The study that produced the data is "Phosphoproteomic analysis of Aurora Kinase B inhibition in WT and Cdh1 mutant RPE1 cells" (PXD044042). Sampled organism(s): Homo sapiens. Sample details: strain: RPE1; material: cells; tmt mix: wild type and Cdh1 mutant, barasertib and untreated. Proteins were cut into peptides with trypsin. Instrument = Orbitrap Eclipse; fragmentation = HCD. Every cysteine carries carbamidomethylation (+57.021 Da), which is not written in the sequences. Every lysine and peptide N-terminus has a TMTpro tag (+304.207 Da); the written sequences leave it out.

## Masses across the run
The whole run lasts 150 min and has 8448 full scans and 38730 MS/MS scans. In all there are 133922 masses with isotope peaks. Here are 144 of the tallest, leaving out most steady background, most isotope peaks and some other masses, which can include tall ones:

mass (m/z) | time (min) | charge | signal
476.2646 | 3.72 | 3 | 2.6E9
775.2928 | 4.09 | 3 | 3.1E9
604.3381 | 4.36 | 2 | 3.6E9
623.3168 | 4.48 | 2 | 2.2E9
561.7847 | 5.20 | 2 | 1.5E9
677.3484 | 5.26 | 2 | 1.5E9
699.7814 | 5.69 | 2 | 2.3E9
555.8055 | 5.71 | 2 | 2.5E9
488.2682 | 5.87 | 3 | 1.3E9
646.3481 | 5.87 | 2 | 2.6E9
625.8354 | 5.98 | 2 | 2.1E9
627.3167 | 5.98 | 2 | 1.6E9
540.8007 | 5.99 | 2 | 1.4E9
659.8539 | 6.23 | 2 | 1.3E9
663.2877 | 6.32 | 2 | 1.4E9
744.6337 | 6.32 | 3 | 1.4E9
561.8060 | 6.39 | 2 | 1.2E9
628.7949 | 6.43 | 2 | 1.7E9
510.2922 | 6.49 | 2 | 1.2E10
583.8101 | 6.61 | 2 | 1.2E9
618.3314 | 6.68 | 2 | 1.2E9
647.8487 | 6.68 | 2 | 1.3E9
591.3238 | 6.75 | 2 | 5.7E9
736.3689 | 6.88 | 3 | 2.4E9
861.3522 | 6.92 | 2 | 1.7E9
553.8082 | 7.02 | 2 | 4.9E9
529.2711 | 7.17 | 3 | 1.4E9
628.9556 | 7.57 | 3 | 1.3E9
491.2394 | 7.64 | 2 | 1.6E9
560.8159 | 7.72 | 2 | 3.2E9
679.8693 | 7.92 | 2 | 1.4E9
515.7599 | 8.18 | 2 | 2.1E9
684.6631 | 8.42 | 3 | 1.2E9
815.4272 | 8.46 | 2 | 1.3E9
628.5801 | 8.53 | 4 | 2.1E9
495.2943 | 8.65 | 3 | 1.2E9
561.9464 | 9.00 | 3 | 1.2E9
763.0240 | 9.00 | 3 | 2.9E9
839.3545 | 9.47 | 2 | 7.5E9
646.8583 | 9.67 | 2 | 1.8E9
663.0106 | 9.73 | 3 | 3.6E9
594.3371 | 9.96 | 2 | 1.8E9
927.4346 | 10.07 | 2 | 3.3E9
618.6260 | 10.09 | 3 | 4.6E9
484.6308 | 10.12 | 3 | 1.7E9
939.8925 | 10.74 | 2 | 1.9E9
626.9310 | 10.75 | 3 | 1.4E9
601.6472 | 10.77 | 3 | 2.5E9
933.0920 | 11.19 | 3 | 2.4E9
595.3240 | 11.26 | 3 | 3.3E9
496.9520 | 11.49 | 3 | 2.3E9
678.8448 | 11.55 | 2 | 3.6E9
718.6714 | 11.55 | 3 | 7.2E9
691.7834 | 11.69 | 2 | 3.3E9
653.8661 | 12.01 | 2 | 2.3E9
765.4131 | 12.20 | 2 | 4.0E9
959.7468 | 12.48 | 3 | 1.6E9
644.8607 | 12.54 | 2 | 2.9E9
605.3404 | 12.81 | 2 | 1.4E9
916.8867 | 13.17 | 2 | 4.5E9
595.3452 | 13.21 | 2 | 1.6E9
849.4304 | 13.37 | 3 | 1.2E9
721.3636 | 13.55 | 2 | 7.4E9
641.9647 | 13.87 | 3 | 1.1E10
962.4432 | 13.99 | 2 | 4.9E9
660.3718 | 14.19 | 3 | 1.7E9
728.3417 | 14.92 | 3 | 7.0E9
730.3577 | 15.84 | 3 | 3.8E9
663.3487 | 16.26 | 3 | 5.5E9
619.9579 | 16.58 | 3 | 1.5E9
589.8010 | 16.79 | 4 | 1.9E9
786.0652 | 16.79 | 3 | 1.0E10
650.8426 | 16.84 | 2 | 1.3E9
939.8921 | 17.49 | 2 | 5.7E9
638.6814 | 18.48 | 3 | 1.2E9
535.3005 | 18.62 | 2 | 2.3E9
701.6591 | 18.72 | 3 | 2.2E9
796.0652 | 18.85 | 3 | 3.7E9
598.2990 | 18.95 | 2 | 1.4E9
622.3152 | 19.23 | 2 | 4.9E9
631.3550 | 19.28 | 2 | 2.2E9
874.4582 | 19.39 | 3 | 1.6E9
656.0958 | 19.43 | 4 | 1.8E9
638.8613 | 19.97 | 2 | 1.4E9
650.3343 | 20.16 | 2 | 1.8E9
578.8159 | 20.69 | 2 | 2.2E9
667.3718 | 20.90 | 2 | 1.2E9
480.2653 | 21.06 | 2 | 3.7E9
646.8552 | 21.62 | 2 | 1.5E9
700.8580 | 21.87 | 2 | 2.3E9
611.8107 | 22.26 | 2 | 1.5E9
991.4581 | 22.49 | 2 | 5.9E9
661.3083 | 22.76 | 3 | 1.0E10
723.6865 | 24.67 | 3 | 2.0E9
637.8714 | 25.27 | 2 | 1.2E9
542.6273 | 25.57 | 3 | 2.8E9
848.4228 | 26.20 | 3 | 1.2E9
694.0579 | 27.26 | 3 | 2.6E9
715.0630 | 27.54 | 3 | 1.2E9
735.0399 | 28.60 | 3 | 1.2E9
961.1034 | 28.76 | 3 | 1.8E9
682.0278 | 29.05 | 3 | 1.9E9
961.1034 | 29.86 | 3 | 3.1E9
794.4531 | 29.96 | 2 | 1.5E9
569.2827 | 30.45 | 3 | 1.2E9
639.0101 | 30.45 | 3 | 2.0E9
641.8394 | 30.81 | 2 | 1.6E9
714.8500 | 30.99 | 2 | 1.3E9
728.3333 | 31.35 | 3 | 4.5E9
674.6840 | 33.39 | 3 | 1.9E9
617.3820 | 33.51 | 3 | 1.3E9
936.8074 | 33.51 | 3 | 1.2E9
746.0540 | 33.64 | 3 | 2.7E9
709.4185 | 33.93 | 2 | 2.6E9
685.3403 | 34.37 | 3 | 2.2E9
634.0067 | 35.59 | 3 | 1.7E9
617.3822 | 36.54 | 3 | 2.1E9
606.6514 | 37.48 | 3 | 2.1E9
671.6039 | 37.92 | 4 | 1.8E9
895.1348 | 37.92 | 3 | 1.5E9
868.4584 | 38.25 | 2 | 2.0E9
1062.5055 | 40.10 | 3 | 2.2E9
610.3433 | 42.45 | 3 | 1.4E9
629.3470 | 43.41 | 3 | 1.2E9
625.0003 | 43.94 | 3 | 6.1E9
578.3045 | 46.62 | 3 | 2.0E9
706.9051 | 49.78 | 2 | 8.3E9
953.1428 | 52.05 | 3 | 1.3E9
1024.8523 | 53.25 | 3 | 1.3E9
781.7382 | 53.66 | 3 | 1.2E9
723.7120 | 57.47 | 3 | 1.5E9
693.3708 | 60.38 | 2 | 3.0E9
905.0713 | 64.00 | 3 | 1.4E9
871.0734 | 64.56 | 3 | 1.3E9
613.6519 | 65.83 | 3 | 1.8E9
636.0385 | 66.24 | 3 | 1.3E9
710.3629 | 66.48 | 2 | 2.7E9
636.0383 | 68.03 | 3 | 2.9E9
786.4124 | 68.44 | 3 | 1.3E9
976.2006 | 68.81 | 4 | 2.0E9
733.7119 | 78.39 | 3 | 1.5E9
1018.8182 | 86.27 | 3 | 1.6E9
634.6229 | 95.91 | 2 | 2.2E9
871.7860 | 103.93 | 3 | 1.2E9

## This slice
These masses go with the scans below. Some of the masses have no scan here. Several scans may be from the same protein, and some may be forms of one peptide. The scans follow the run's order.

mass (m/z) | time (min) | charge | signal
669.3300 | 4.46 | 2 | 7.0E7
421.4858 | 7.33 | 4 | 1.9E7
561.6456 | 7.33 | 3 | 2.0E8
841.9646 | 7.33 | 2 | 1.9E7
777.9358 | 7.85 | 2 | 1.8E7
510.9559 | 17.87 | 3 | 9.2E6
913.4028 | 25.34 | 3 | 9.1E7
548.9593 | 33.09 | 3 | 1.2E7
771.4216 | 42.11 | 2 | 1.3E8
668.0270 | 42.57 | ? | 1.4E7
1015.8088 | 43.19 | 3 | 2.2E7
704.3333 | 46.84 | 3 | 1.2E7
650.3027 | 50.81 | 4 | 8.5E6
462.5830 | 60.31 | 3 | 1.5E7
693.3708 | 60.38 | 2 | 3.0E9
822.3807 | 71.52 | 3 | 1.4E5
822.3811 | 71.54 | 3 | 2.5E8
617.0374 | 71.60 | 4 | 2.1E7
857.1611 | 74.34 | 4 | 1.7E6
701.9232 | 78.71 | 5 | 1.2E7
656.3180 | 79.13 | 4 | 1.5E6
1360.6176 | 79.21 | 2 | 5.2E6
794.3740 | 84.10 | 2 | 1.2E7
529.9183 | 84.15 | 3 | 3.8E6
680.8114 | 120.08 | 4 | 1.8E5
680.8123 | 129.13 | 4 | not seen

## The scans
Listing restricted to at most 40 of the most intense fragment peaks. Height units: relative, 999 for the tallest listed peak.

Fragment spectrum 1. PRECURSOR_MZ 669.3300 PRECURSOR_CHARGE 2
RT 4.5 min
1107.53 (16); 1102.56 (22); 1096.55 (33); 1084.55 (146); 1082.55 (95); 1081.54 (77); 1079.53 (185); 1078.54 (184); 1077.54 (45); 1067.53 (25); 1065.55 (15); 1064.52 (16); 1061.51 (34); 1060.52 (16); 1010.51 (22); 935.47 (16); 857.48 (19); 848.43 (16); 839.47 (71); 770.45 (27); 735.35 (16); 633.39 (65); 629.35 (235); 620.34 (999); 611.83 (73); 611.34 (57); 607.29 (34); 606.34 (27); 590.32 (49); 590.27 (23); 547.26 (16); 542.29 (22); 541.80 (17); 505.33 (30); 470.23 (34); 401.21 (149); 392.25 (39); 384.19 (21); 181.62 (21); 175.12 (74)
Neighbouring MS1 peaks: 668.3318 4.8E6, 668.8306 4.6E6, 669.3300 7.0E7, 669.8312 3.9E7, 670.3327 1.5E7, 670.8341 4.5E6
Putative IDs: {"SIQHS[+79.9663]PER": 0.99}
Protein: Bcl-2-associated transcription factor 1 (BCLAF1, Q9NYF8)
Matched peaks:
1107.53 (16) ?; 1102.56 (22) ?; 1096.55 (33) ?; 1084.55 (146) ?; 1082.55 (95) ?; 1081.54 (77) ?; 1079.53 (185) ?; 1078.54 (184) ?; 1077.54 (45) ?; 1067.53 (25) ?; 1065.55 (15) ?; 1064.52 (16) ?; 1061.51 (34) ?; 1060.52 (16) ?; 1010.51 (22) ?; 935.47 (16) ?; 857.48 (19) ?; 848.43 (16) y(7)-H3PO4+; 839.47 (71) b(5)-H3PO4+; 770.45 (27) b(4)+; 735.35 (16) y(6)-H3PO4+; 633.39 (65) b(3)+; 629.35 (235) ?; 620.34 (999) prec-H3PO4++; 611.83 (73) ?; 611.34 (57) ?; 607.29 (34) y(5)-H3PO4+; 606.34 (27) ?; 590.32 (49) ?; 590.27 (23) ?; 547.26 (16) ?; 542.29 (22) ?; 541.80 (17) ?; 505.33 (30) b(2)+; 470.23 (34) y(4)-H3PO4+; 401.21 (149) y(3)+; 392.25 (39) b(1)+; 384.19 (21) y(3)-NH3+; 181.62 (21) ?; 175.12 (74) y(1)+

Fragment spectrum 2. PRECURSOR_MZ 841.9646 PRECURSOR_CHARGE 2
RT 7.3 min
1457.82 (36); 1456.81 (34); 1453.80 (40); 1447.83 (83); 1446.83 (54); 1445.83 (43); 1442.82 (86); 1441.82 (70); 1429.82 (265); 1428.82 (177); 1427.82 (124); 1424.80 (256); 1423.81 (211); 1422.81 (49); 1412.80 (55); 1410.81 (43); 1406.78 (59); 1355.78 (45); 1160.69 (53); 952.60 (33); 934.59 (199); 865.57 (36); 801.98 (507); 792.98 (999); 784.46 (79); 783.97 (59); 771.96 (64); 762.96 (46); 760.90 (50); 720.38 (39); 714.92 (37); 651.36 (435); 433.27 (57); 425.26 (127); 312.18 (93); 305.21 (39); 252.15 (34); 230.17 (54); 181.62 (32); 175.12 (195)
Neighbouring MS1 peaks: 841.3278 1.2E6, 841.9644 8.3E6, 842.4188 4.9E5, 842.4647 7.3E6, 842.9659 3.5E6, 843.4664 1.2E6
Putative IDs: {"QKS[+79.9663]PEIHR": 0.99}
Protein: Bcl-2-associated transcription factor 1 (BCLAF1, Q9NYF8)
Matched peaks:
1457.82 (36) ?; 1456.81 (34) ?; 1453.80 (40) ?; 1447.83 (83) ?; 1446.83 (54) ?; 1445.83 (43) ?; 1442.82 (86) ?; 1441.82 (70) ?; 1429.82 (265) ?; 1428.82 (177) ?; 1427.82 (124) ?; 1424.80 (256) ?; 1423.81 (211) ?; 1422.81 (49) ?; 1412.80 (55) ?; 1410.81 (43) ?; 1406.78 (59) ?; 1355.78 (45) ?; 1160.69 (53) b(5)-H3PO4+; 952.60 (33) ?; 934.59 (199) b(3)-H3PO4+; 865.57 (36) b(2)+; 801.98 (507) ?; 792.98 (999) prec-H3PO4++; 784.46 (79) ?; 783.97 (59) ?; 771.96 (64) ?; 762.96 (46) ?; 760.90 (50) ?; 720.38 (39) y(6)-H3PO4+; 714.92 (37) ?; 651.36 (435) y(5)+; 433.27 (57) b(1)+; 425.26 (127) y(3)+; 312.18 (93) y(2)+; 305.21 (39) cleaved tag; 252.15 (34) ?; 230.17 (54) ?; 181.62 (32) ?; 175.12 (195) y(1)+

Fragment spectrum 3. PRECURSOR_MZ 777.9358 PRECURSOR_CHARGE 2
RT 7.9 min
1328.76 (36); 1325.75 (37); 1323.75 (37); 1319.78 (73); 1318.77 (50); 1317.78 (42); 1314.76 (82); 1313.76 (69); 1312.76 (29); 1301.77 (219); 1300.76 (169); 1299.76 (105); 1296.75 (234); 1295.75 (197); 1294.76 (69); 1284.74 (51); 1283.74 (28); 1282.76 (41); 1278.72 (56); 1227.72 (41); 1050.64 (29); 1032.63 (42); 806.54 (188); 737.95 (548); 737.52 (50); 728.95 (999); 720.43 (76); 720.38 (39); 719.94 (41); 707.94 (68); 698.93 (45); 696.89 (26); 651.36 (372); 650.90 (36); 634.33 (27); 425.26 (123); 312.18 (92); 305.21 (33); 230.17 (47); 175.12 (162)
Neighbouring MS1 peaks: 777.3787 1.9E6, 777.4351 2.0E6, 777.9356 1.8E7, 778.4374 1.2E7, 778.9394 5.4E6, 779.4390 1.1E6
Compared with scan 2, the neutral mass is about 128.06 Da lighter. Recurring here: that scan's y(1)+, y(2)+, y(3)+ and y(5)+. Shifted by that mass: scan 2's b(2)+ to 737.52 (b(1)+ here).
Putative IDs: {"KS[+79.9663]PEIHR": 0.99}
Protein: Bcl-2-associated transcription factor 1 (BCLAF1, Q9NYF8) (or a close relative)
Matched peaks:
1328.76 (36) ?; 1325.75 (37) ?; 1323.75 (37) ?; 1319.78 (73) ?; 1318.77 (50) ?; 1317.78 (42) ?; 1314.76 (82) ?; 1313.76 (69) ?; 1312.76 (29) ?; 1301.77 (219) ?; 1300.76 (169) ?; 1299.76 (105) ?; 1296.75 (234) ?; 1295.75 (197) ?; 1294.76 (69) ?; 1284.74 (51) ?; 1283.74 (28) ?; 1282.76 (41) ?; 1278.72 (56) ?; 1227.72 (41) ?; 1050.64 (29) ?; 1032.63 (42) b(4)-H3PO4+; 806.54 (188) b(2)-H3PO4+; 737.95 (548) ?; 737.52 (50) b(1)+; 728.95 (999) prec-H3PO4++; 720.43 (76) ?; 720.38 (39) y(6)-H3PO4+; 719.94 (41) ?; 707.94 (68) ?; 698.93 (45) ?; 696.89 (26) ?; 651.36 (372) y(5)+; 650.90 (36) ?; 634.33 (27) y(5)-NH3+; 425.26 (123) y(3)+; 312.18 (92) y(2)+; 305.21 (33) cleaved tag; 230.17 (47) ?; 175.12 (162) y(1)+

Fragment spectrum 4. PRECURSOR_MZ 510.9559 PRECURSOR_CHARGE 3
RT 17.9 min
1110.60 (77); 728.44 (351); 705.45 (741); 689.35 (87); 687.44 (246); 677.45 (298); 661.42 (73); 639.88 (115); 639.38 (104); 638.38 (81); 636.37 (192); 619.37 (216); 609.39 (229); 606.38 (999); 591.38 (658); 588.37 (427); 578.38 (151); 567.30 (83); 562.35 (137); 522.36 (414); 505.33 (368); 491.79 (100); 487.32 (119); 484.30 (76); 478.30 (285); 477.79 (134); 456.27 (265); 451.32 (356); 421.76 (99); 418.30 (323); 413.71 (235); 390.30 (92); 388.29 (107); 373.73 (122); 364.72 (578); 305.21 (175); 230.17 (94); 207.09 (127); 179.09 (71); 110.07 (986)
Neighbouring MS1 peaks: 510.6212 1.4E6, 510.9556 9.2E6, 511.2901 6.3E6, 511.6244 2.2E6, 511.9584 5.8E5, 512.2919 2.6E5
Putative IDs: {"LSTVHS[+79.9663]AK": 0.99}
Protein: Bcl-2-associated transcription factor 1 (BCLAF1, Q9NYF8)
Matched peaks:
1110.60 (77) ?; 728.44 (351) y(4)-H3PO4+; 705.45 (741) b(4)+; 689.35 (87) y(3)+; 687.44 (246) b(4)-H2O+; 677.45 (298) a(4)+; 661.42 (73) ?; 639.88 (115) ?; 639.38 (104) ?; 638.38 (81) ?; 636.37 (192) ?; 619.37 (216) ?; 609.39 (229) ?; 606.38 (999) b(3)+; 591.38 (658) y(3)-H3PO4+; 588.37 (427) b(3)-H2O+; 578.38 (151) a(3)+; 567.30 (83) ?; 562.35 (137) ?; 522.36 (414) y(2)+; 505.33 (368) b(2)+; 491.79 (100) b(7)-H3PO4++; 487.32 (119) b(2)-H2O+; 484.30 (76) ?; 478.30 (285) prec-H3PO4+++; 477.79 (134) ?; 456.27 (265) b(6)-H3PO4++; 451.32 (356) y(1)+; 421.76 (99) b(5)++; 418.30 (323) b(1)+; 413.71 (235) y(4)++; 390.30 (92) a(1)+; 388.29 (107) ?; 373.73 (122) ?; 364.72 (578) y(4)-H3PO4++; 305.21 (175) cleaved tag; 230.17 (94) ?; 207.09 (127) ?; 179.09 (71) ?; 110.07 (986) imm H

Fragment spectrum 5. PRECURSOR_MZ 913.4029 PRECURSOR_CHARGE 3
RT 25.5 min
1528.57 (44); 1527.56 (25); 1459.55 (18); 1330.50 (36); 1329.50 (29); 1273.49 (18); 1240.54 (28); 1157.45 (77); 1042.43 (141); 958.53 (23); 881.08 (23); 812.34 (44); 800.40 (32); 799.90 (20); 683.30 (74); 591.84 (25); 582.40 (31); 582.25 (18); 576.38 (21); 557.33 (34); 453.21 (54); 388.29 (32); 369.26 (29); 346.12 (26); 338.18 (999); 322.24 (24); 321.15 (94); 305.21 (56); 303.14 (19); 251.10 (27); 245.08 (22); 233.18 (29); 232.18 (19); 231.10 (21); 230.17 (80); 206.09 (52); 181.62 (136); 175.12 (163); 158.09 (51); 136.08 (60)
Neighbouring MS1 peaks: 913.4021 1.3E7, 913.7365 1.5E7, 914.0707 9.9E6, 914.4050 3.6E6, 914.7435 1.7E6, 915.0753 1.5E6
Putative IDs: {"KFNDS[+79.9663]EGDDTEETEDYR": 0.99}
Protein: Bcl-2-associated transcription factor 1 (BCLAF1, Q9NYF8)
Matched peaks:
1528.57 (44) y(13)-H3PO4+ 13C; 1527.56 (25) y(13)-H3PO4+; 1459.55 (18) ?; 1330.50 (36) y(11)+ 13C; 1329.50 (29) y(11)+; 1273.49 (18) ?; 1240.54 (28) ?; 1157.45 (77) y(9)+; 1042.43 (141) y(8)+; 958.53 (23) ?; 881.08 (23) ?; 812.34 (44) y(6)+; 800.40 (32) b(9)-H3PO4++ 13C; 799.90 (20) b(9)-H3PO4++; 683.30 (74) y(5)+; 591.84 (25) b(5)-H3PO4++; 582.40 (31) ?; 582.25 (18) y(4)+; 576.38 (21) ?; 557.33 (34) b(4)++; 453.21 (54) y(3)+; 388.29 (32) ?; 369.26 (29) b(1)++; 346.12 (26) DTE internal; 338.18 (999) y(2)+; 322.24 (24) ?; 321.15 (94) y(2)-NH3+; 305.21 (56) cleaved tag; 303.14 (19) ?; 251.10 (27) ?; 245.08 (22) ED internal; 233.18 (29) ?; 232.18 (19) ?; 231.10 (21) TE internal; 230.17 (80) ?; 206.09 (52) ?; 181.62 (136) ?; 175.12 (163) y(1)+; 158.09 (51) y(1)-NH3+; 136.08 (60) imm Y

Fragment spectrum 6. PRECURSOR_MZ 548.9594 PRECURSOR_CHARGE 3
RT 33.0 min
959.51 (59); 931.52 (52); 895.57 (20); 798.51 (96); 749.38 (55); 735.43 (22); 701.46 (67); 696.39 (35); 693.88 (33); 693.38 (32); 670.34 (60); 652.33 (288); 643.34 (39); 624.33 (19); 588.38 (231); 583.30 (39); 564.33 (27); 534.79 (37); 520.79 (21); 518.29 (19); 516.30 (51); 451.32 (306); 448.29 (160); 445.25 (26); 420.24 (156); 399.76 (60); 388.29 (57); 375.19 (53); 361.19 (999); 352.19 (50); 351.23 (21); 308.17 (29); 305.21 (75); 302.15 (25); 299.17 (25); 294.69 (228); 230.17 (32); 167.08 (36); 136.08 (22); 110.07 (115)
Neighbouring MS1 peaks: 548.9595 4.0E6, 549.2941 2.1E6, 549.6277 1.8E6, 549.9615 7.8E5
Putative IDs: {"DYS[+79.9663]PPLHK": 0.99}
Protein: Bcl-2-associated transcription factor 1 (BCLAF1, Q9NYF8)
Matched peaks:
959.51 (59) b(6)-H3PO4+; 931.52 (52) ?; 895.57 (20) y(5)+; 798.51 (96) y(4)+; 749.38 (55) b(4)-H3PO4+; 735.43 (22) ?; 701.46 (67) y(3)+; 696.39 (35) ?; 693.88 (33) ?; 693.38 (32) ?; 670.34 (60) ?; 652.33 (288) b(3)-H3PO4+; 643.34 (39) ?; 624.33 (19) ?; 588.38 (231) y(2)+; 583.30 (39) b(2)+; 564.33 (27) y(7)-H3PO4++; 534.79 (37) ?; 520.79 (21) ?; 518.29 (19) ?; 516.30 (51) prec-H3PO4+++; 451.32 (306) y(1)+; 448.29 (160) y(5)++; 445.25 (26) PPLH internal; 420.24 (156) b(1)+; 399.76 (60) y(4)++; 388.29 (57) ?; 375.19 (53) ?; 361.19 (999) ?; 352.19 (50) ?; 351.23 (21) y(3)++; 308.17 (29) ?; 305.21 (75) cleaved tag; 302.15 (25) ?; 299.17 (25) ?; 294.69 (228) y(2)++; 230.17 (32) ?; 167.08 (36) ?; 136.08 (22) imm Y; 110.07 (115) imm H

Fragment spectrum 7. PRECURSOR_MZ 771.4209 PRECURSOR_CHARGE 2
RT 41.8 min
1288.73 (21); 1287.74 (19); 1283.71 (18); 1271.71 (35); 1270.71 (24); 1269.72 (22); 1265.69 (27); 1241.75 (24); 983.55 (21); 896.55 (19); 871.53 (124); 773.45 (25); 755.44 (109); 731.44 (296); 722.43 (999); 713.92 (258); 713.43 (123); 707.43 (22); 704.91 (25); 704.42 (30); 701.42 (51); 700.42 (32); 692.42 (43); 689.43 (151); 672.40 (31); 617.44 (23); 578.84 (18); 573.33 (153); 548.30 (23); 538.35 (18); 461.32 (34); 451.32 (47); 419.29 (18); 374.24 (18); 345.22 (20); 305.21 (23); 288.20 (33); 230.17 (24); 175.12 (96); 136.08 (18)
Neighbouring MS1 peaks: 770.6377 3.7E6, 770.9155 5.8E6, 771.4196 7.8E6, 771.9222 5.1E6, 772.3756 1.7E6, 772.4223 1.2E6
Putative IDs: {"RIDIS[+79.9663]PSTLR": 0.99}
Protein: Bcl-2-associated transcription factor 1 (BCLAF1, Q9NYF8)
Matched peaks:
1288.73 (21) ?; 1287.74 (19) ?; 1283.71 (18) ?; 1271.71 (35) ?; 1270.71 (24) ?; 1269.72 (22) ?; 1265.69 (27) ?; 1241.75 (24) ?; 983.55 (21) y(9)-H3PO4+; 896.55 (19) ?; 871.53 (124) b(5)-H3PO4+; 773.45 (25) ?; 755.44 (109) y(7)-H3PO4+; 731.44 (296) ?; 722.43 (999) prec-H3PO4++; 713.92 (258) ?; 713.43 (123) ?; 707.43 (22) ?; 704.91 (25) ?; 704.42 (30) ?; 701.42 (51) ?; 700.42 (32) ?; 692.42 (43) ?; 689.43 (151) b(3)+; 672.40 (31) b(3)-NH3+; 617.44 (23) ?; 578.84 (18) b(8)-H3PO4++; 573.33 (153) y(5)+; 548.30 (23) ?; 538.35 (18) ?; 461.32 (34) b(1)+; 451.32 (47) ?; 419.29 (18) ?; 374.24 (18) ?; 345.22 (20) ?; 305.21 (23) cleaved tag; 288.20 (33) y(2)+; 230.17 (24) ?; 175.12 (96) y(1)+; 136.08 (18) ?

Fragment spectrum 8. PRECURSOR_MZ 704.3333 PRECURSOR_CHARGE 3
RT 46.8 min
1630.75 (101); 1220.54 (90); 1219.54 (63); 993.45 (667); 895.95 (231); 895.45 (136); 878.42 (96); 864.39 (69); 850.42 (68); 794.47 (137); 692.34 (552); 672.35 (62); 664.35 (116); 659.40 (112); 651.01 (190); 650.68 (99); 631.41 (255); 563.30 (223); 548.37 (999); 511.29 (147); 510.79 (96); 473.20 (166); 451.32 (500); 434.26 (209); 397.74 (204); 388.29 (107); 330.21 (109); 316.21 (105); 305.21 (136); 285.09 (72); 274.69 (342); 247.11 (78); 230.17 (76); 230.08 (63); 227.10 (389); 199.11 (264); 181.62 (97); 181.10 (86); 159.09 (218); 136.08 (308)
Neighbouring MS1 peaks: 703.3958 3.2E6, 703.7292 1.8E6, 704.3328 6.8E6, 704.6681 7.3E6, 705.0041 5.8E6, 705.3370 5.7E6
Putative IDs: {"EEEWDPEYT[+79.9663]PK": 0.99}
Protein: Bcl-2-associated transcription factor 1 (BCLAF1, Q9NYF8) (or a close relative)
Matched peaks:
1630.75 (101) ?; 1220.54 (90) b(7)+ 13C; 1219.54 (63) b(7)+; 993.45 (667) b(5)+; 895.95 (231) ?; 895.45 (136) ?; 878.42 (96) b(4)+; 864.39 (69) ?; 850.42 (68) a(4)+; 794.47 (137) y(4)-H3PO4+; 692.34 (552) b(3)+; 672.35 (62) ?; 664.35 (116) a(3)+; 659.40 (112) ?; 651.01 (190) ?; 650.68 (99) ?; 631.41 (255) y(3)-H3PO4+; 563.30 (223) b(2)+; 548.37 (999) y(2)+; 511.29 (147) ?; 510.79 (96) y(6)-H3PO4++; 473.20 (166) ?; 451.32 (500) y(1)+; 434.26 (209) b(1)+; 397.74 (204) y(4)-H3PO4++; 388.29 (107) ?; 330.21 (109) ?; 316.21 (105) y(3)-H3PO4++; 305.21 (136) cleaved tag; 285.09 (72) ?; 274.69 (342) y(2)++; 247.11 (78) ?; 230.17 (76) ?; 230.08 (63) ?; 227.10 (389) PE internal; 199.11 (264) PE-CO internal; 181.62 (97) ?; 181.10 (86) ?; 159.09 (218) imm W; 136.08 (308) imm Y

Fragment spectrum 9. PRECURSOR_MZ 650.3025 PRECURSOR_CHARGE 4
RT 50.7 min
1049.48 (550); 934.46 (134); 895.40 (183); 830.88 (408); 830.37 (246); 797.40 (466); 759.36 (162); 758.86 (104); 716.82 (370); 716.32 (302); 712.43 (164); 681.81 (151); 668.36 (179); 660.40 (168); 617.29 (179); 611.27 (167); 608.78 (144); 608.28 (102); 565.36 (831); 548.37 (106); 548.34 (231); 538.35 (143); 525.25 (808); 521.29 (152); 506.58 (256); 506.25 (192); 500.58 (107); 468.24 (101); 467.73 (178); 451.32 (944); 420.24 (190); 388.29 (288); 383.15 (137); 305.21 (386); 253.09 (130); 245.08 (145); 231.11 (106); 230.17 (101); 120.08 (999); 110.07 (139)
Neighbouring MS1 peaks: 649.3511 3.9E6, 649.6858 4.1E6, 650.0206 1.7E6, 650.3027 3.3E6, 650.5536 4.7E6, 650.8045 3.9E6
Putative IDs: {"DTFEHDPSES[+79.9663]IDEFNK": 0.85, "DTFEHDPS[+79.9663]ESIDEFNK": 0.15}
Protein: Bcl-2-associated transcription factor 1 (BCLAF1, Q9NYF8)
Matched peaks, taking the likeliest candidate:
1049.48 (550) b(6)+; 934.46 (134) b(5)+; 895.40 (183) ?; 830.88 (408) b(12)-H3PO4++ 13C; 830.37 (246) b(12)-H3PO4++; 797.40 (466) b(4)+; 759.36 (162) ?; 758.86 (104) ?; 716.82 (370) b(10)-H3PO4++ 13C; 716.32 (302) b(10)-H3PO4++; 712.43 (164) y(3)+; 681.81 (151) b(9)++; 668.36 (179) b(3)+; 660.40 (168) ?; 617.29 (179) b(8)++; 611.27 (167) ?; 608.78 (144) b(8)-H2O++ 13C; 608.28 (102) b(8)-H2O++; 565.36 (831) y(2)+; 548.37 (106) ?; 548.34 (231) y(2)-NH3+; 538.35 (143) ?; 525.25 (808) b(6)++; 521.29 (152) b(2)+; 506.58 (256) ?; 506.25 (192) ?; 500.58 (107) ?; 468.24 (101) ?; 467.73 (178) b(5)++; 451.32 (944) y(1)+; 420.24 (190) b(1)+; 388.29 (288) ?; 383.15 (137) ?; 305.21 (386) cleaved tag; 253.09 (130) HD internal; 245.08 (145) DE internal; 231.11 (106) ?; 230.17 (101) ?; 120.08 (999) imm F; 110.07 (139) imm H

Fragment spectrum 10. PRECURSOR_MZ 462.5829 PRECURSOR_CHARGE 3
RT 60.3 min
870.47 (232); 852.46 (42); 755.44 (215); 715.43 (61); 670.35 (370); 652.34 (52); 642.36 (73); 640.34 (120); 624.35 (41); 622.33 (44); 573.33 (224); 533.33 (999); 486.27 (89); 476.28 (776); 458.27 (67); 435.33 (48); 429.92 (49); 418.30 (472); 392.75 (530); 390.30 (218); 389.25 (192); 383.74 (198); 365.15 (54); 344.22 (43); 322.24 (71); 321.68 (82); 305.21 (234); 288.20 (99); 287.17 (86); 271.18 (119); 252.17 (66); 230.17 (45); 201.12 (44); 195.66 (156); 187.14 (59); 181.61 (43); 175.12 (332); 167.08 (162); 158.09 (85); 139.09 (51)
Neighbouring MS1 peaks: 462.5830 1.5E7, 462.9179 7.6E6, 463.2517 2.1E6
Relative to scan 7, the neutral mass is about 156.10 Da lighter. Recurring here: scan 7's y(1)+, y(2)+ and y(5)+. Shifted by that mass: that scan's b(3)+ to 533.33 (b(2)+ here).
Putative IDs: {"IDIS[+79.9663]PSTLR": 0.99}
Protein: Bcl-2-associated transcription factor 1 (BCLAF1, Q9NYF8)
Matched peaks:
870.47 (232) y(8)-H3PO4+; 852.46 (42) ?; 755.44 (215) y(7)-H3PO4+; 715.43 (61) b(4)-H3PO4+; 670.35 (370) ?; 652.34 (52) ?; 642.36 (73) y(6)-H3PO4+; 640.34 (120) ?; 624.35 (41) ?; 622.33 (44) ?; 573.33 (224) y(5)+; 533.33 (999) b(2)+; 486.27 (89) ?; 476.28 (776) y(4)+; 458.27 (67) y(4)-H2O+; 435.33 (48) ?; 429.92 (49) prec-H3PO4+++; 418.30 (472) b(1)+; 392.75 (530) ?; 390.30 (218) a(1)+; 389.25 (192) y(3)+; 383.74 (198) ?; 365.15 (54) ?; 344.22 (43) ?; 322.24 (71) ?; 321.68 (82) y(6)-H3PO4++; 305.21 (234) cleaved tag; 288.20 (99) y(2)+; 287.17 (86) y(5)++; 271.18 (119) y(2)-NH3+; 252.17 (66) ?; 230.17 (45) ?; 201.12 (44) ?; 195.66 (156) ?; 187.14 (59) ?; 181.61 (43) ?; 175.12 (332) y(1)+; 167.08 (162) ?; 158.09 (85) y(1)-NH3+; 139.09 (51) ?

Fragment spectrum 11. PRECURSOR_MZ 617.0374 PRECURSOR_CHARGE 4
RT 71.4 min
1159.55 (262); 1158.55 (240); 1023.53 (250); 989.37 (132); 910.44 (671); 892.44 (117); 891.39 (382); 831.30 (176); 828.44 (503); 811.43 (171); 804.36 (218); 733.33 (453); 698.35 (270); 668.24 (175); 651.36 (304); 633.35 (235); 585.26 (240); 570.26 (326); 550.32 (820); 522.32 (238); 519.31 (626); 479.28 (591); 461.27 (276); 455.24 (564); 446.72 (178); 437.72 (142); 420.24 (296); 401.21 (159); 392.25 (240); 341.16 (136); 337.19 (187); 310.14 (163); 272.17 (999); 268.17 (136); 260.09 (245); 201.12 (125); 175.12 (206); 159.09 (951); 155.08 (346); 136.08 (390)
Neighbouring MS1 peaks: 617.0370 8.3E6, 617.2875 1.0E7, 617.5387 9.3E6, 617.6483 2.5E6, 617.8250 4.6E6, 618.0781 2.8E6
Putative IDs: {"SSATSGDIWPGLSAYDNS[+79.9663]PR": 0.99}
Protein: Bcl-2-associated transcription factor 1 (BCLAF1, Q9NYF8)
Matched peaks:
1159.55 (262) y(11)-H3PO4+ 13C; 1158.55 (240) y(11)-H3PO4+; 1023.53 (250) b(8)+; 989.37 (132) y(8)+; 910.44 (671) b(7)+; 892.44 (117) b(7)-H2O+; 891.39 (382) y(8)-H3PO4+; 831.30 (176) y(6)+; 828.44 (503) ?; 811.43 (171) ?; 804.36 (218) y(7)-H3PO4+; 733.33 (453) y(6)-H3PO4+; 698.35 (270) ?; 668.24 (175) y(5)+; 651.36 (304) b(4)+; 633.35 (235) b(4)-H2O+; 585.26 (240) ?; 570.26 (326) y(5)-H3PO4+; 550.32 (820) b(3)+; 522.32 (238) a(3)+; 519.31 (626) ?; 479.28 (591) b(2)+; 461.27 (276) b(2)-H2O+; 455.24 (564) y(4)-H3PO4+; 446.72 (178) ?; 437.72 (142) ?; 420.24 (296) ?; 401.21 (159) ?; 392.25 (240) b(1)+; 341.16 (136) WPG internal; 337.19 (187) ?; 310.14 (163) ?; 272.17 (999) y(2)+; 268.17 (136) PGL internal; 260.09 (245) SGD internal; 201.12 (125) LS internal; 175.12 (206) y(1)+; 159.09 (951) imm W; 155.08 (346) PG internal; 136.08 (390) imm Y

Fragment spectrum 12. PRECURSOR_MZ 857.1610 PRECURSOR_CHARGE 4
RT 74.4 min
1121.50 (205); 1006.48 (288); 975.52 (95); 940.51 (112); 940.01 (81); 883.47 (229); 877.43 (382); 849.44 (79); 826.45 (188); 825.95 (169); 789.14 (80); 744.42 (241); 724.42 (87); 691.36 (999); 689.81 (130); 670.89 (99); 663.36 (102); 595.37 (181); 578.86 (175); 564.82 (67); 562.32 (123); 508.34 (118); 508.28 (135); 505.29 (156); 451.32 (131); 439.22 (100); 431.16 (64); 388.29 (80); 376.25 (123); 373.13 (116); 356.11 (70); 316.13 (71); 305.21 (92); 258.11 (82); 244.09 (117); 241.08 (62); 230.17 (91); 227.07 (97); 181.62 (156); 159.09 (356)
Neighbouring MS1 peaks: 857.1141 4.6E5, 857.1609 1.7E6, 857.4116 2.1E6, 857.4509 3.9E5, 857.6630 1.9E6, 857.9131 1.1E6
Putative IDs: {"AEGEWEDQEALDYFS[+79.9663]DKESGK": 0.99}
Protein: Bcl-2-associated transcription factor 1 (BCLAF1, Q9NYF8)
Matched peaks:
1121.50 (205) b(7)+; 1006.48 (288) b(6)+; 975.52 (95) y(12)-H3PO4++; 940.51 (112) y(11)-H3PO4++ 13C; 940.01 (81) y(11)-H3PO4++; 883.47 (229) y(10)-H3PO4++; 877.43 (382) b(5)+; 849.44 (79) a(5)+; 826.45 (188) y(9)-H3PO4++ 13C; 825.95 (169) y(9)-H3PO4++; 789.14 (80) ?; 744.42 (241) y(8)-H3PO4++; 724.42 (87) y(4)+; 691.36 (999) b(4)+; 689.81 (130) ?; 670.89 (99) y(7)-H3PO4++; 663.36 (102) a(4)+; 595.37 (181) y(3)+; 578.86 (175) y(5)++; 564.82 (67) ?; 562.32 (123) b(3)+; 508.34 (118) y(2)+; 508.28 (135) ?; 505.29 (156) b(2)+; 451.32 (131) y(1)+; 439.22 (100) ?; 431.16 (64) WED internal; 388.29 (80) ?; 376.25 (123) b(1)+; 373.13 (116) EDQ internal; 356.11 (70) ?; 316.13 (71) EW internal; 305.21 (92) cleaved tag; 258.11 (82) QE internal; 244.09 (117) DQ internal; 241.08 (62) ?; 230.17 (91) ?; 227.07 (97) ?; 181.62 (156) ?; 159.09 (356) imm W

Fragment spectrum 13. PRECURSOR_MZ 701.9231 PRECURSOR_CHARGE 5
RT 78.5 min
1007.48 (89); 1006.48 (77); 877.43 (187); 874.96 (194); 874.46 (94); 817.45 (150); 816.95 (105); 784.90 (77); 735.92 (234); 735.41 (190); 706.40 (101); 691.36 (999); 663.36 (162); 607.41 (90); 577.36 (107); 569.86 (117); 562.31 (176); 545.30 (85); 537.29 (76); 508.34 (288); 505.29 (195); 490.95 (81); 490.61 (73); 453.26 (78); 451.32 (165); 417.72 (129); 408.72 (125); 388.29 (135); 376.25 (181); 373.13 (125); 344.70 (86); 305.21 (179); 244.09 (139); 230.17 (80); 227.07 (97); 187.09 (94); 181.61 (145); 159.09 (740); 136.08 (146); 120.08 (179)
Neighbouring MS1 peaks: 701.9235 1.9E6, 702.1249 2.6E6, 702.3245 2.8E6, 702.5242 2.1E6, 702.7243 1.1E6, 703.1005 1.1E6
Compared with scan 12, the neutral mass is about 79.96 Da heavier. Recurring here: scan 12's b(1)+, b(2)+, b(3)+, b(4)+, b(5)+, b(6)+, y(1)+ and y(2)+.
Putative IDs: {"AEGEWEDQEALDYFS[+79.9663]DKES[+79.9663]GK": 0.60, "AEGEWEDQEALDY[+79.9663]FSDKES[+79.9663]GK": 0.40}
Protein: Bcl-2-associated transcription factor 1 (BCLAF1, Q9NYF8)
Matched peaks, taking the likeliest candidate:
1007.48 (89) b(6)+ 13C; 1006.48 (77) b(6)+; 877.43 (187) b(5)+; 874.96 (194) ?; 874.46 (94) ?; 817.45 (150) ?; 816.95 (105) ?; 784.90 (77) ?; 735.92 (234) ?; 735.41 (190) ?; 706.40 (101) y(4)-H3PO4+; 691.36 (999) b(4)+; 663.36 (162) a(4)+; 607.41 (90) ?; 577.36 (107) y(3)-H3PO4+; 569.86 (117) y(5)-H3PO4++; 562.31 (176) b(3)+; 545.30 (85) ?; 537.29 (76) ?; 508.34 (288) y(2)+; 505.29 (195) b(2)+; 490.95 (81) ?; 490.61 (73) ?; 453.26 (78) ?; 451.32 (165) y(1)+; 417.72 (129) ?; 408.72 (125) ?; 388.29 (135) ?; 376.25 (181) b(1)+; 373.13 (125) EDQ internal; 344.70 (86) ?; 305.21 (179) cleaved tag; 244.09 (139) DQ internal; 230.17 (80) ?; 227.07 (97) ?; 187.09 (94) ?; 181.61 (145) ?; 159.09 (740) imm W; 136.08 (146) imm Y; 120.08 (179) imm F

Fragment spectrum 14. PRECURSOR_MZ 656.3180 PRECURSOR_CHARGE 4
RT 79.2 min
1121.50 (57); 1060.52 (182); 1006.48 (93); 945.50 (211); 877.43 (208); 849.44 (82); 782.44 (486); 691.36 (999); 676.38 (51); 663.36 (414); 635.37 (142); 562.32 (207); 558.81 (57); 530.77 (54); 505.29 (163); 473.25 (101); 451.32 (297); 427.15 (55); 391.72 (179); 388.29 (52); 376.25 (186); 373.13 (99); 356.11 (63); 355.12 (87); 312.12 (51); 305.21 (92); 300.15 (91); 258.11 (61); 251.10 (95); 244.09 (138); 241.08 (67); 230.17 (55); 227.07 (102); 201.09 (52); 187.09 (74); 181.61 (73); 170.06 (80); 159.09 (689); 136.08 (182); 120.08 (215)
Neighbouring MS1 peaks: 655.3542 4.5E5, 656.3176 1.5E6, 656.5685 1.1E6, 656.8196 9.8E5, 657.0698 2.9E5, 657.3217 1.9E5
Against scan 12, the neutral mass is about 803.37 Da lighter. Recurring here: that scan's b(1)+, b(2)+, b(3)+, b(4)+, b(5)+, b(6)+, b(7)+ and y(1)+.
Putative IDs: {"AEGEWEDQEALDYFS[-18.0106]DK": 0.85, "AEGEWEDQEALDYFSD[-18.0106]K": 0.05}
Protein: Bcl-2-associated transcription factor 1 (BCLAF1, Q9NYF8)
Matched peaks, taking the likeliest candidate:
1121.50 (57) b(7)+; 1060.52 (182) y(6)+; 1006.48 (93) b(6)+; 945.50 (211) y(5)+; 877.43 (208) b(5)+; 849.44 (82) a(5)+; 782.44 (486) y(4)+; 691.36 (999) b(4)+; 676.38 (51) ?; 663.36 (414) a(4)+; 635.37 (142) y(3)+; 562.32 (207) b(3)+; 558.81 (57) ?; 530.77 (54) y(6)++; 505.29 (163) b(2)+; 473.25 (101) y(5)++; 451.32 (297) y(1)+; 427.15 (55) ?; 391.72 (179) y(4)++; 388.29 (52) ?; 376.25 (186) b(1)+; 373.13 (99) EDQ internal; 356.11 (63) ?; 355.12 (87) EDQ-H2O internal; 312.12 (51) ?; 305.21 (92) cleaved tag; 300.15 (91) ALD internal; 258.11 (61) QE internal; 251.10 (95) ?; 244.09 (138) DQ internal; 241.08 (67) ?; 230.17 (55) ?; 227.07 (102) ?; 201.09 (52) EA internal; 187.09 (74) ?; 181.61 (73) ?; 170.06 (80) ?; 159.09 (689) imm W; 136.08 (182) imm Y; 120.08 (215) imm F

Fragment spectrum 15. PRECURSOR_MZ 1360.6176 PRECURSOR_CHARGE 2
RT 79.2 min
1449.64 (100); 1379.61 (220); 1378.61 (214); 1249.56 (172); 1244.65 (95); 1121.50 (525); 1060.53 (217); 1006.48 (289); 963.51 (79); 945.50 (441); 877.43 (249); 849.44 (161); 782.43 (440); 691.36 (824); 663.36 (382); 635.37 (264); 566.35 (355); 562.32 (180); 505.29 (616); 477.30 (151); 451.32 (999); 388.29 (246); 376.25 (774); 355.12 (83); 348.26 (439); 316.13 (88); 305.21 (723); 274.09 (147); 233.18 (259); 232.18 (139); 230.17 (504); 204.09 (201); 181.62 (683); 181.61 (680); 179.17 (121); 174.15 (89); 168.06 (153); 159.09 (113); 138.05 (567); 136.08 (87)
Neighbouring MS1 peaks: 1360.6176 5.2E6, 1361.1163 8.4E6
Compared with scan 12, the neutral mass is about 705.39 Da lighter. Recurring here: that scan's b(1)+, b(2)+, b(3)+, b(4)+, b(5)+, b(6)+, b(7)+ and y(1)+.
Putative IDs: {"AEGEWEDQEALDYFS[+79.9663]DK": 0.99}
Protein: Bcl-2-associated transcription factor 1 (BCLAF1, Q9NYF8)
Matched peaks:
1449.64 (100) b(10)+; 1379.61 (220) b(9)+ 13C; 1378.61 (214) b(9)+; 1249.56 (172) b(8)+; 1244.65 (95) y(8)-H3PO4+; 1121.50 (525) b(7)+; 1060.53 (217) y(6)-H3PO4+; 1006.48 (289) b(6)+; 963.51 (79) ?; 945.50 (441) y(5)-H3PO4+; 877.43 (249) b(5)+; 849.44 (161) a(5)+; 782.43 (440) y(4)-H3PO4+; 691.36 (824) b(4)+; 663.36 (382) a(4)+; 635.37 (264) y(3)-H3PO4+; 566.35 (355) y(2)+; 562.32 (180) b(3)+; 505.29 (616) b(2)+; 477.30 (151) a(2)+; 451.32 (999) y(1)+; 388.29 (246) ?; 376.25 (774) b(1)+; 355.12 (83) ?; 348.26 (439) a(1)+; 316.13 (88) EW internal; 305.21 (723) cleaved tag; 274.09 (147) ?; 233.18 (259) ?; 232.18 (139) ?; 230.17 (504) ?; 204.09 (201) ?; 181.62 (683) ?; 181.61 (680) ?; 179.17 (121) ?; 174.15 (89) ?; 168.06 (153) ?; 159.09 (113) imm W; 138.05 (567) ?; 136.08 (87) imm Y

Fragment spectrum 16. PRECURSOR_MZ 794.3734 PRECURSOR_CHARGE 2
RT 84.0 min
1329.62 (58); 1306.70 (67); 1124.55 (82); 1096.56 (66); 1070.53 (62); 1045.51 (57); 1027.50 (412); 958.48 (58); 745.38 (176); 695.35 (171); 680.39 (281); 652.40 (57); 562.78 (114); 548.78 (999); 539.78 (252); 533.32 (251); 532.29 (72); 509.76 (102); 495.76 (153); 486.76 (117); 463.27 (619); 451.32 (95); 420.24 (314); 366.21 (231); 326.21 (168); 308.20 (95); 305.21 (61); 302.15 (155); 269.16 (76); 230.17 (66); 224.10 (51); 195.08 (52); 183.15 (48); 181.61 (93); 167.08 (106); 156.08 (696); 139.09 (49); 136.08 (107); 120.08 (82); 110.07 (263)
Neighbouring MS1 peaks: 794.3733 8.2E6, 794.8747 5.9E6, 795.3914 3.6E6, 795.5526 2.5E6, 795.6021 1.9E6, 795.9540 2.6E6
Putative IDs: {"DLFDYS[+79.9663]PPLH": 0.99}
Protein: Bcl-2-associated transcription factor 1 (BCLAF1, Q9NYF8)
Matched peaks:
1329.62 (58) ?; 1306.70 (67) ?; 1124.55 (82) b(7)-H3PO4+; 1096.56 (66) ?; 1070.53 (62) y(9)-H3PO4+; 1045.51 (57) ?; 1027.50 (412) b(6)-H3PO4+; 958.48 (58) b(5)+; 745.38 (176) prec-H3PO4++; 695.35 (171) y(6)-H3PO4+; 680.39 (281) b(3)+; 652.40 (57) a(3)+; 562.78 (114) ?; 548.78 (999) ?; 539.78 (252) ?; 533.32 (251) b(2)+; 532.29 (72) y(5)-H3PO4+; 509.76 (102) ?; 495.76 (153) ?; 486.76 (117) ?; 463.27 (619) y(4)+; 451.32 (95) ?; 420.24 (314) b(1)+; 366.21 (231) y(3)+; 326.21 (168) ?; 308.20 (95) PPL internal; 305.21 (61) cleaved tag; 302.15 (155) ?; 269.16 (76) y(2)+; 230.17 (66) ?; 224.10 (51) ?; 195.08 (52) ?; 183.15 (48) ?; 181.61 (93) ?; 167.08 (106) ?; 156.08 (696) y(1)+; 139.09 (49) ?; 136.08 (107) imm Y; 120.08 (82) imm F; 110.07 (263) imm H

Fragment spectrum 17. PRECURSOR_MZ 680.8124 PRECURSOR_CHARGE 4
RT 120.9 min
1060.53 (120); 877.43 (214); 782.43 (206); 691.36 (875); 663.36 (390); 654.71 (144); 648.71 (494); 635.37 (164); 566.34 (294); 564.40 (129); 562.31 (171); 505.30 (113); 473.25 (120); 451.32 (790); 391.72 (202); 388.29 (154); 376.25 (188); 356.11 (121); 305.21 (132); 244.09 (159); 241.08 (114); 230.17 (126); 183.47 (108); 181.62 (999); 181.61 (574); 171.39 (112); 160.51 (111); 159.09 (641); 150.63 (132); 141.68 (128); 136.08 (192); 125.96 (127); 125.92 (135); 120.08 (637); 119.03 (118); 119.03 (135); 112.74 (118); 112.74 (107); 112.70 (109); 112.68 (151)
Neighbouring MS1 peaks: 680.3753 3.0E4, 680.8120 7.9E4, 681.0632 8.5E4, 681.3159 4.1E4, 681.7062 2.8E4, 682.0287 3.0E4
The same neutral mass as scan 15, in a different charge state, but 42 min later. Recurring here: scan 15's b(1)+, b(2)+, b(3)+, b(4)+, b(5)+, y(1)+ and y(2)+.
Putative IDs: {"AEGEWEDQEALDYFS[+79.9663]DK": 0.99}
Protein: Bcl-2-associated transcription factor 1 (BCLAF1, Q9NYF8)
Matched peaks:
1060.53 (120) y(6)-H3PO4+; 877.43 (214) b(5)+; 782.43 (206) y(4)-H3PO4+; 691.36 (875) b(4)+; 663.36 (390) a(4)+; 654.71 (144) ?; 648.71 (494) ?; 635.37 (164) y(3)-H3PO4+; 566.34 (294) y(2)+; 564.40 (129) ?; 562.31 (171) b(3)+; 505.30 (113) b(2)+; 473.25 (120) y(5)-H3PO4++; 451.32 (790) y(1)+; 391.72 (202) y(4)-H3PO4++; 388.29 (154) ?; 376.25 (188) b(1)+; 356.11 (121) ?; 305.21 (132) cleaved tag; 244.09 (159) DQ internal; 241.08 (114) ?; 230.17 (126) ?; 183.47 (108) ?; 181.62 (999) ?; 181.61 (574) ?; 171.39 (112) ?; 160.51 (111) ?; 159.09 (641) imm W; 150.63 (132) ?; 141.68 (128) ?; 136.08 (192) imm Y; 125.96 (127) ?; 125.92 (135) ?; 120.08 (637) imm F; 119.03 (118) ?; 119.03 (135) ?; 112.74 (118) ?; 112.74 (107) ?; 112.70 (109) ?; 112.68 (151) ?

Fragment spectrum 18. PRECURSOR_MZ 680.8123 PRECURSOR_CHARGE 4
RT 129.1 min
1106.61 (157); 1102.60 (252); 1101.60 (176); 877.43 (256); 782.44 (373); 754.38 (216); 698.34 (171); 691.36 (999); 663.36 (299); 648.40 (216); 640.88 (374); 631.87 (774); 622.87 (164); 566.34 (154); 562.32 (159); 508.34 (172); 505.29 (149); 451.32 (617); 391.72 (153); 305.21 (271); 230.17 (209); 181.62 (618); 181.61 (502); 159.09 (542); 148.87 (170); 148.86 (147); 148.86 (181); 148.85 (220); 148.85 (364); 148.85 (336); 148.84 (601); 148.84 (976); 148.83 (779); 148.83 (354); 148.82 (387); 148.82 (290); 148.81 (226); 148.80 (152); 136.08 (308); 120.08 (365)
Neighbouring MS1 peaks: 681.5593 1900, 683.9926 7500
The same precursor as scan 17, but 8 min later. Shared peaks include scan 17's b(2)+, b(3)+, b(4)+, b(5)+, y(1)+ and y(2)+.
Putative IDs: {"AEGEWEDQEALDYFS[+79.9663]DK": 0.90}
Protein: Bcl-2-associated transcription factor 1 (BCLAF1, Q9NYF8)
Matched peaks:
1106.61 (157) ?; 1102.60 (252) ?; 1101.60 (176) ?; 877.43 (256) b(5)+; 782.44 (373) y(4)-H3PO4+; 754.38 (216) ?; 698.34 (171) ?; 691.36 (999) b(4)+; 663.36 (299) a(4)+; 648.40 (216) ?; 640.88 (374) ?; 631.87 (774) ?; 622.87 (164) ?; 566.34 (154) y(2)+; 562.32 (159) b(3)+; 508.34 (172) ?; 505.29 (149) b(2)+; 451.32 (617) y(1)+; 391.72 (153) y(4)-H3PO4++; 305.21 (271) cleaved tag; 230.17 (209) ?; 181.62 (618) ?; 181.61 (502) ?; 159.09 (542) imm W; 148.87 (170) ?; 148.86 (147) ?; 148.86 (181) ?; 148.85 (220) ?; 148.85 (364) ?; 148.85 (336) ?; 148.84 (601) ?; 148.84 (976) ?; 148.83 (779) ?; 148.83 (354) ?; 148.82 (387) ?; 148.82 (290) ?; 148.81 (226) ?; 148.80 (152) ?; 136.08 (308) imm Y; 120.08 (365) imm F

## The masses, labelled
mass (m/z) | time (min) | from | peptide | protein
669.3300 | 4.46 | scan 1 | SIQHS[+79.9663]PER | BCLAF1
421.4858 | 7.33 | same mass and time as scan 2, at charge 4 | QKS[+79.9663]PEIHR | BCLAF1
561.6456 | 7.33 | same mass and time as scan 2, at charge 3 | QKS[+79.9663]PEIHR | BCLAF1
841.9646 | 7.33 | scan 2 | QKS[+79.9663]PEIHR | BCLAF1
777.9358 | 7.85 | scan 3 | KS[+79.9663]PEIHR | BCLAF1 (or a close relative)
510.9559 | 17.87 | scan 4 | LSTVHS[+79.9663]AK | BCLAF1
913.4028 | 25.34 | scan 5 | KFNDS[+79.9663]EGDDTEETEDYR | BCLAF1
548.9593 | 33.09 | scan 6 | DYS[+79.9663]PPLHK | BCLAF1
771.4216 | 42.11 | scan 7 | RIDIS[+79.9663]PSTLR | BCLAF1
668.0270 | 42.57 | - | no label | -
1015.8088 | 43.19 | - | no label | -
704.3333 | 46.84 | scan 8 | EEEWDPEYT[+79.9663]PK | BCLAF1 (or a close relative)
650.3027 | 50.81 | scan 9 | DTFEHDPSES[+79.9663]IDEFNK (site uncertain) | BCLAF1
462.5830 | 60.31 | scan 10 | IDIS[+79.9663]PSTLR | BCLAF1
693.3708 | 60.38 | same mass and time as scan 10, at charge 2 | IDIS[+79.9663]PSTLR | BCLAF1
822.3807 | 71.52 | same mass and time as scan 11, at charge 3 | SSATSGDIWPGLSAYDNS[+79.9663]PR | BCLAF1
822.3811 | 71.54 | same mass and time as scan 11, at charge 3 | SSATSGDIWPGLSAYDNS[+79.9663]PR | BCLAF1
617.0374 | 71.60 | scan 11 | SSATSGDIWPGLSAYDNS[+79.9663]PR | BCLAF1
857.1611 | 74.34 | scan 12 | AEGEWEDQEALDYFS[+79.9663]DKESGK | BCLAF1
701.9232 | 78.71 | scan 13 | AEGEWEDQEALDYFS[+79.9663]DKES[+79.9663]GK (site uncertain) | BCLAF1
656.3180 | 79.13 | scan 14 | AEGEWEDQEALDYFS[-18.0106]DK (site uncertain) | BCLAF1
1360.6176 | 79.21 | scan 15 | AEGEWEDQEALDYFS[+79.9663]DK | BCLAF1
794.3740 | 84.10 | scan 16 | DLFDYS[+79.9663]PPLH | BCLAF1
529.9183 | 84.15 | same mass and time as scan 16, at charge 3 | DLFDYS[+79.9663]PPLH | BCLAF1
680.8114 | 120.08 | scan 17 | AEGEWEDQEALDYFS[+79.9663]DK | BCLAF1
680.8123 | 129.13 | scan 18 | AEGEWEDQEALDYFS[+79.9663]DK | BCLAF1

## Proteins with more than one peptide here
- Scans 1, 2, 3, 4, 5, 6, 7, 8, 9, 10, 11, 12, 13, 14, 15, 16, 17 and 18: 14 peptides of Bcl-2-associated transcription factor 1 (BCLAF1, Q9NYF8). These scans cover residues 189-224, 248-255, 264-271, 371-391, 393-409, 507-517, 646-663 and 832-842 of its 920 residues. 2 of the peptides could also come from a close relative.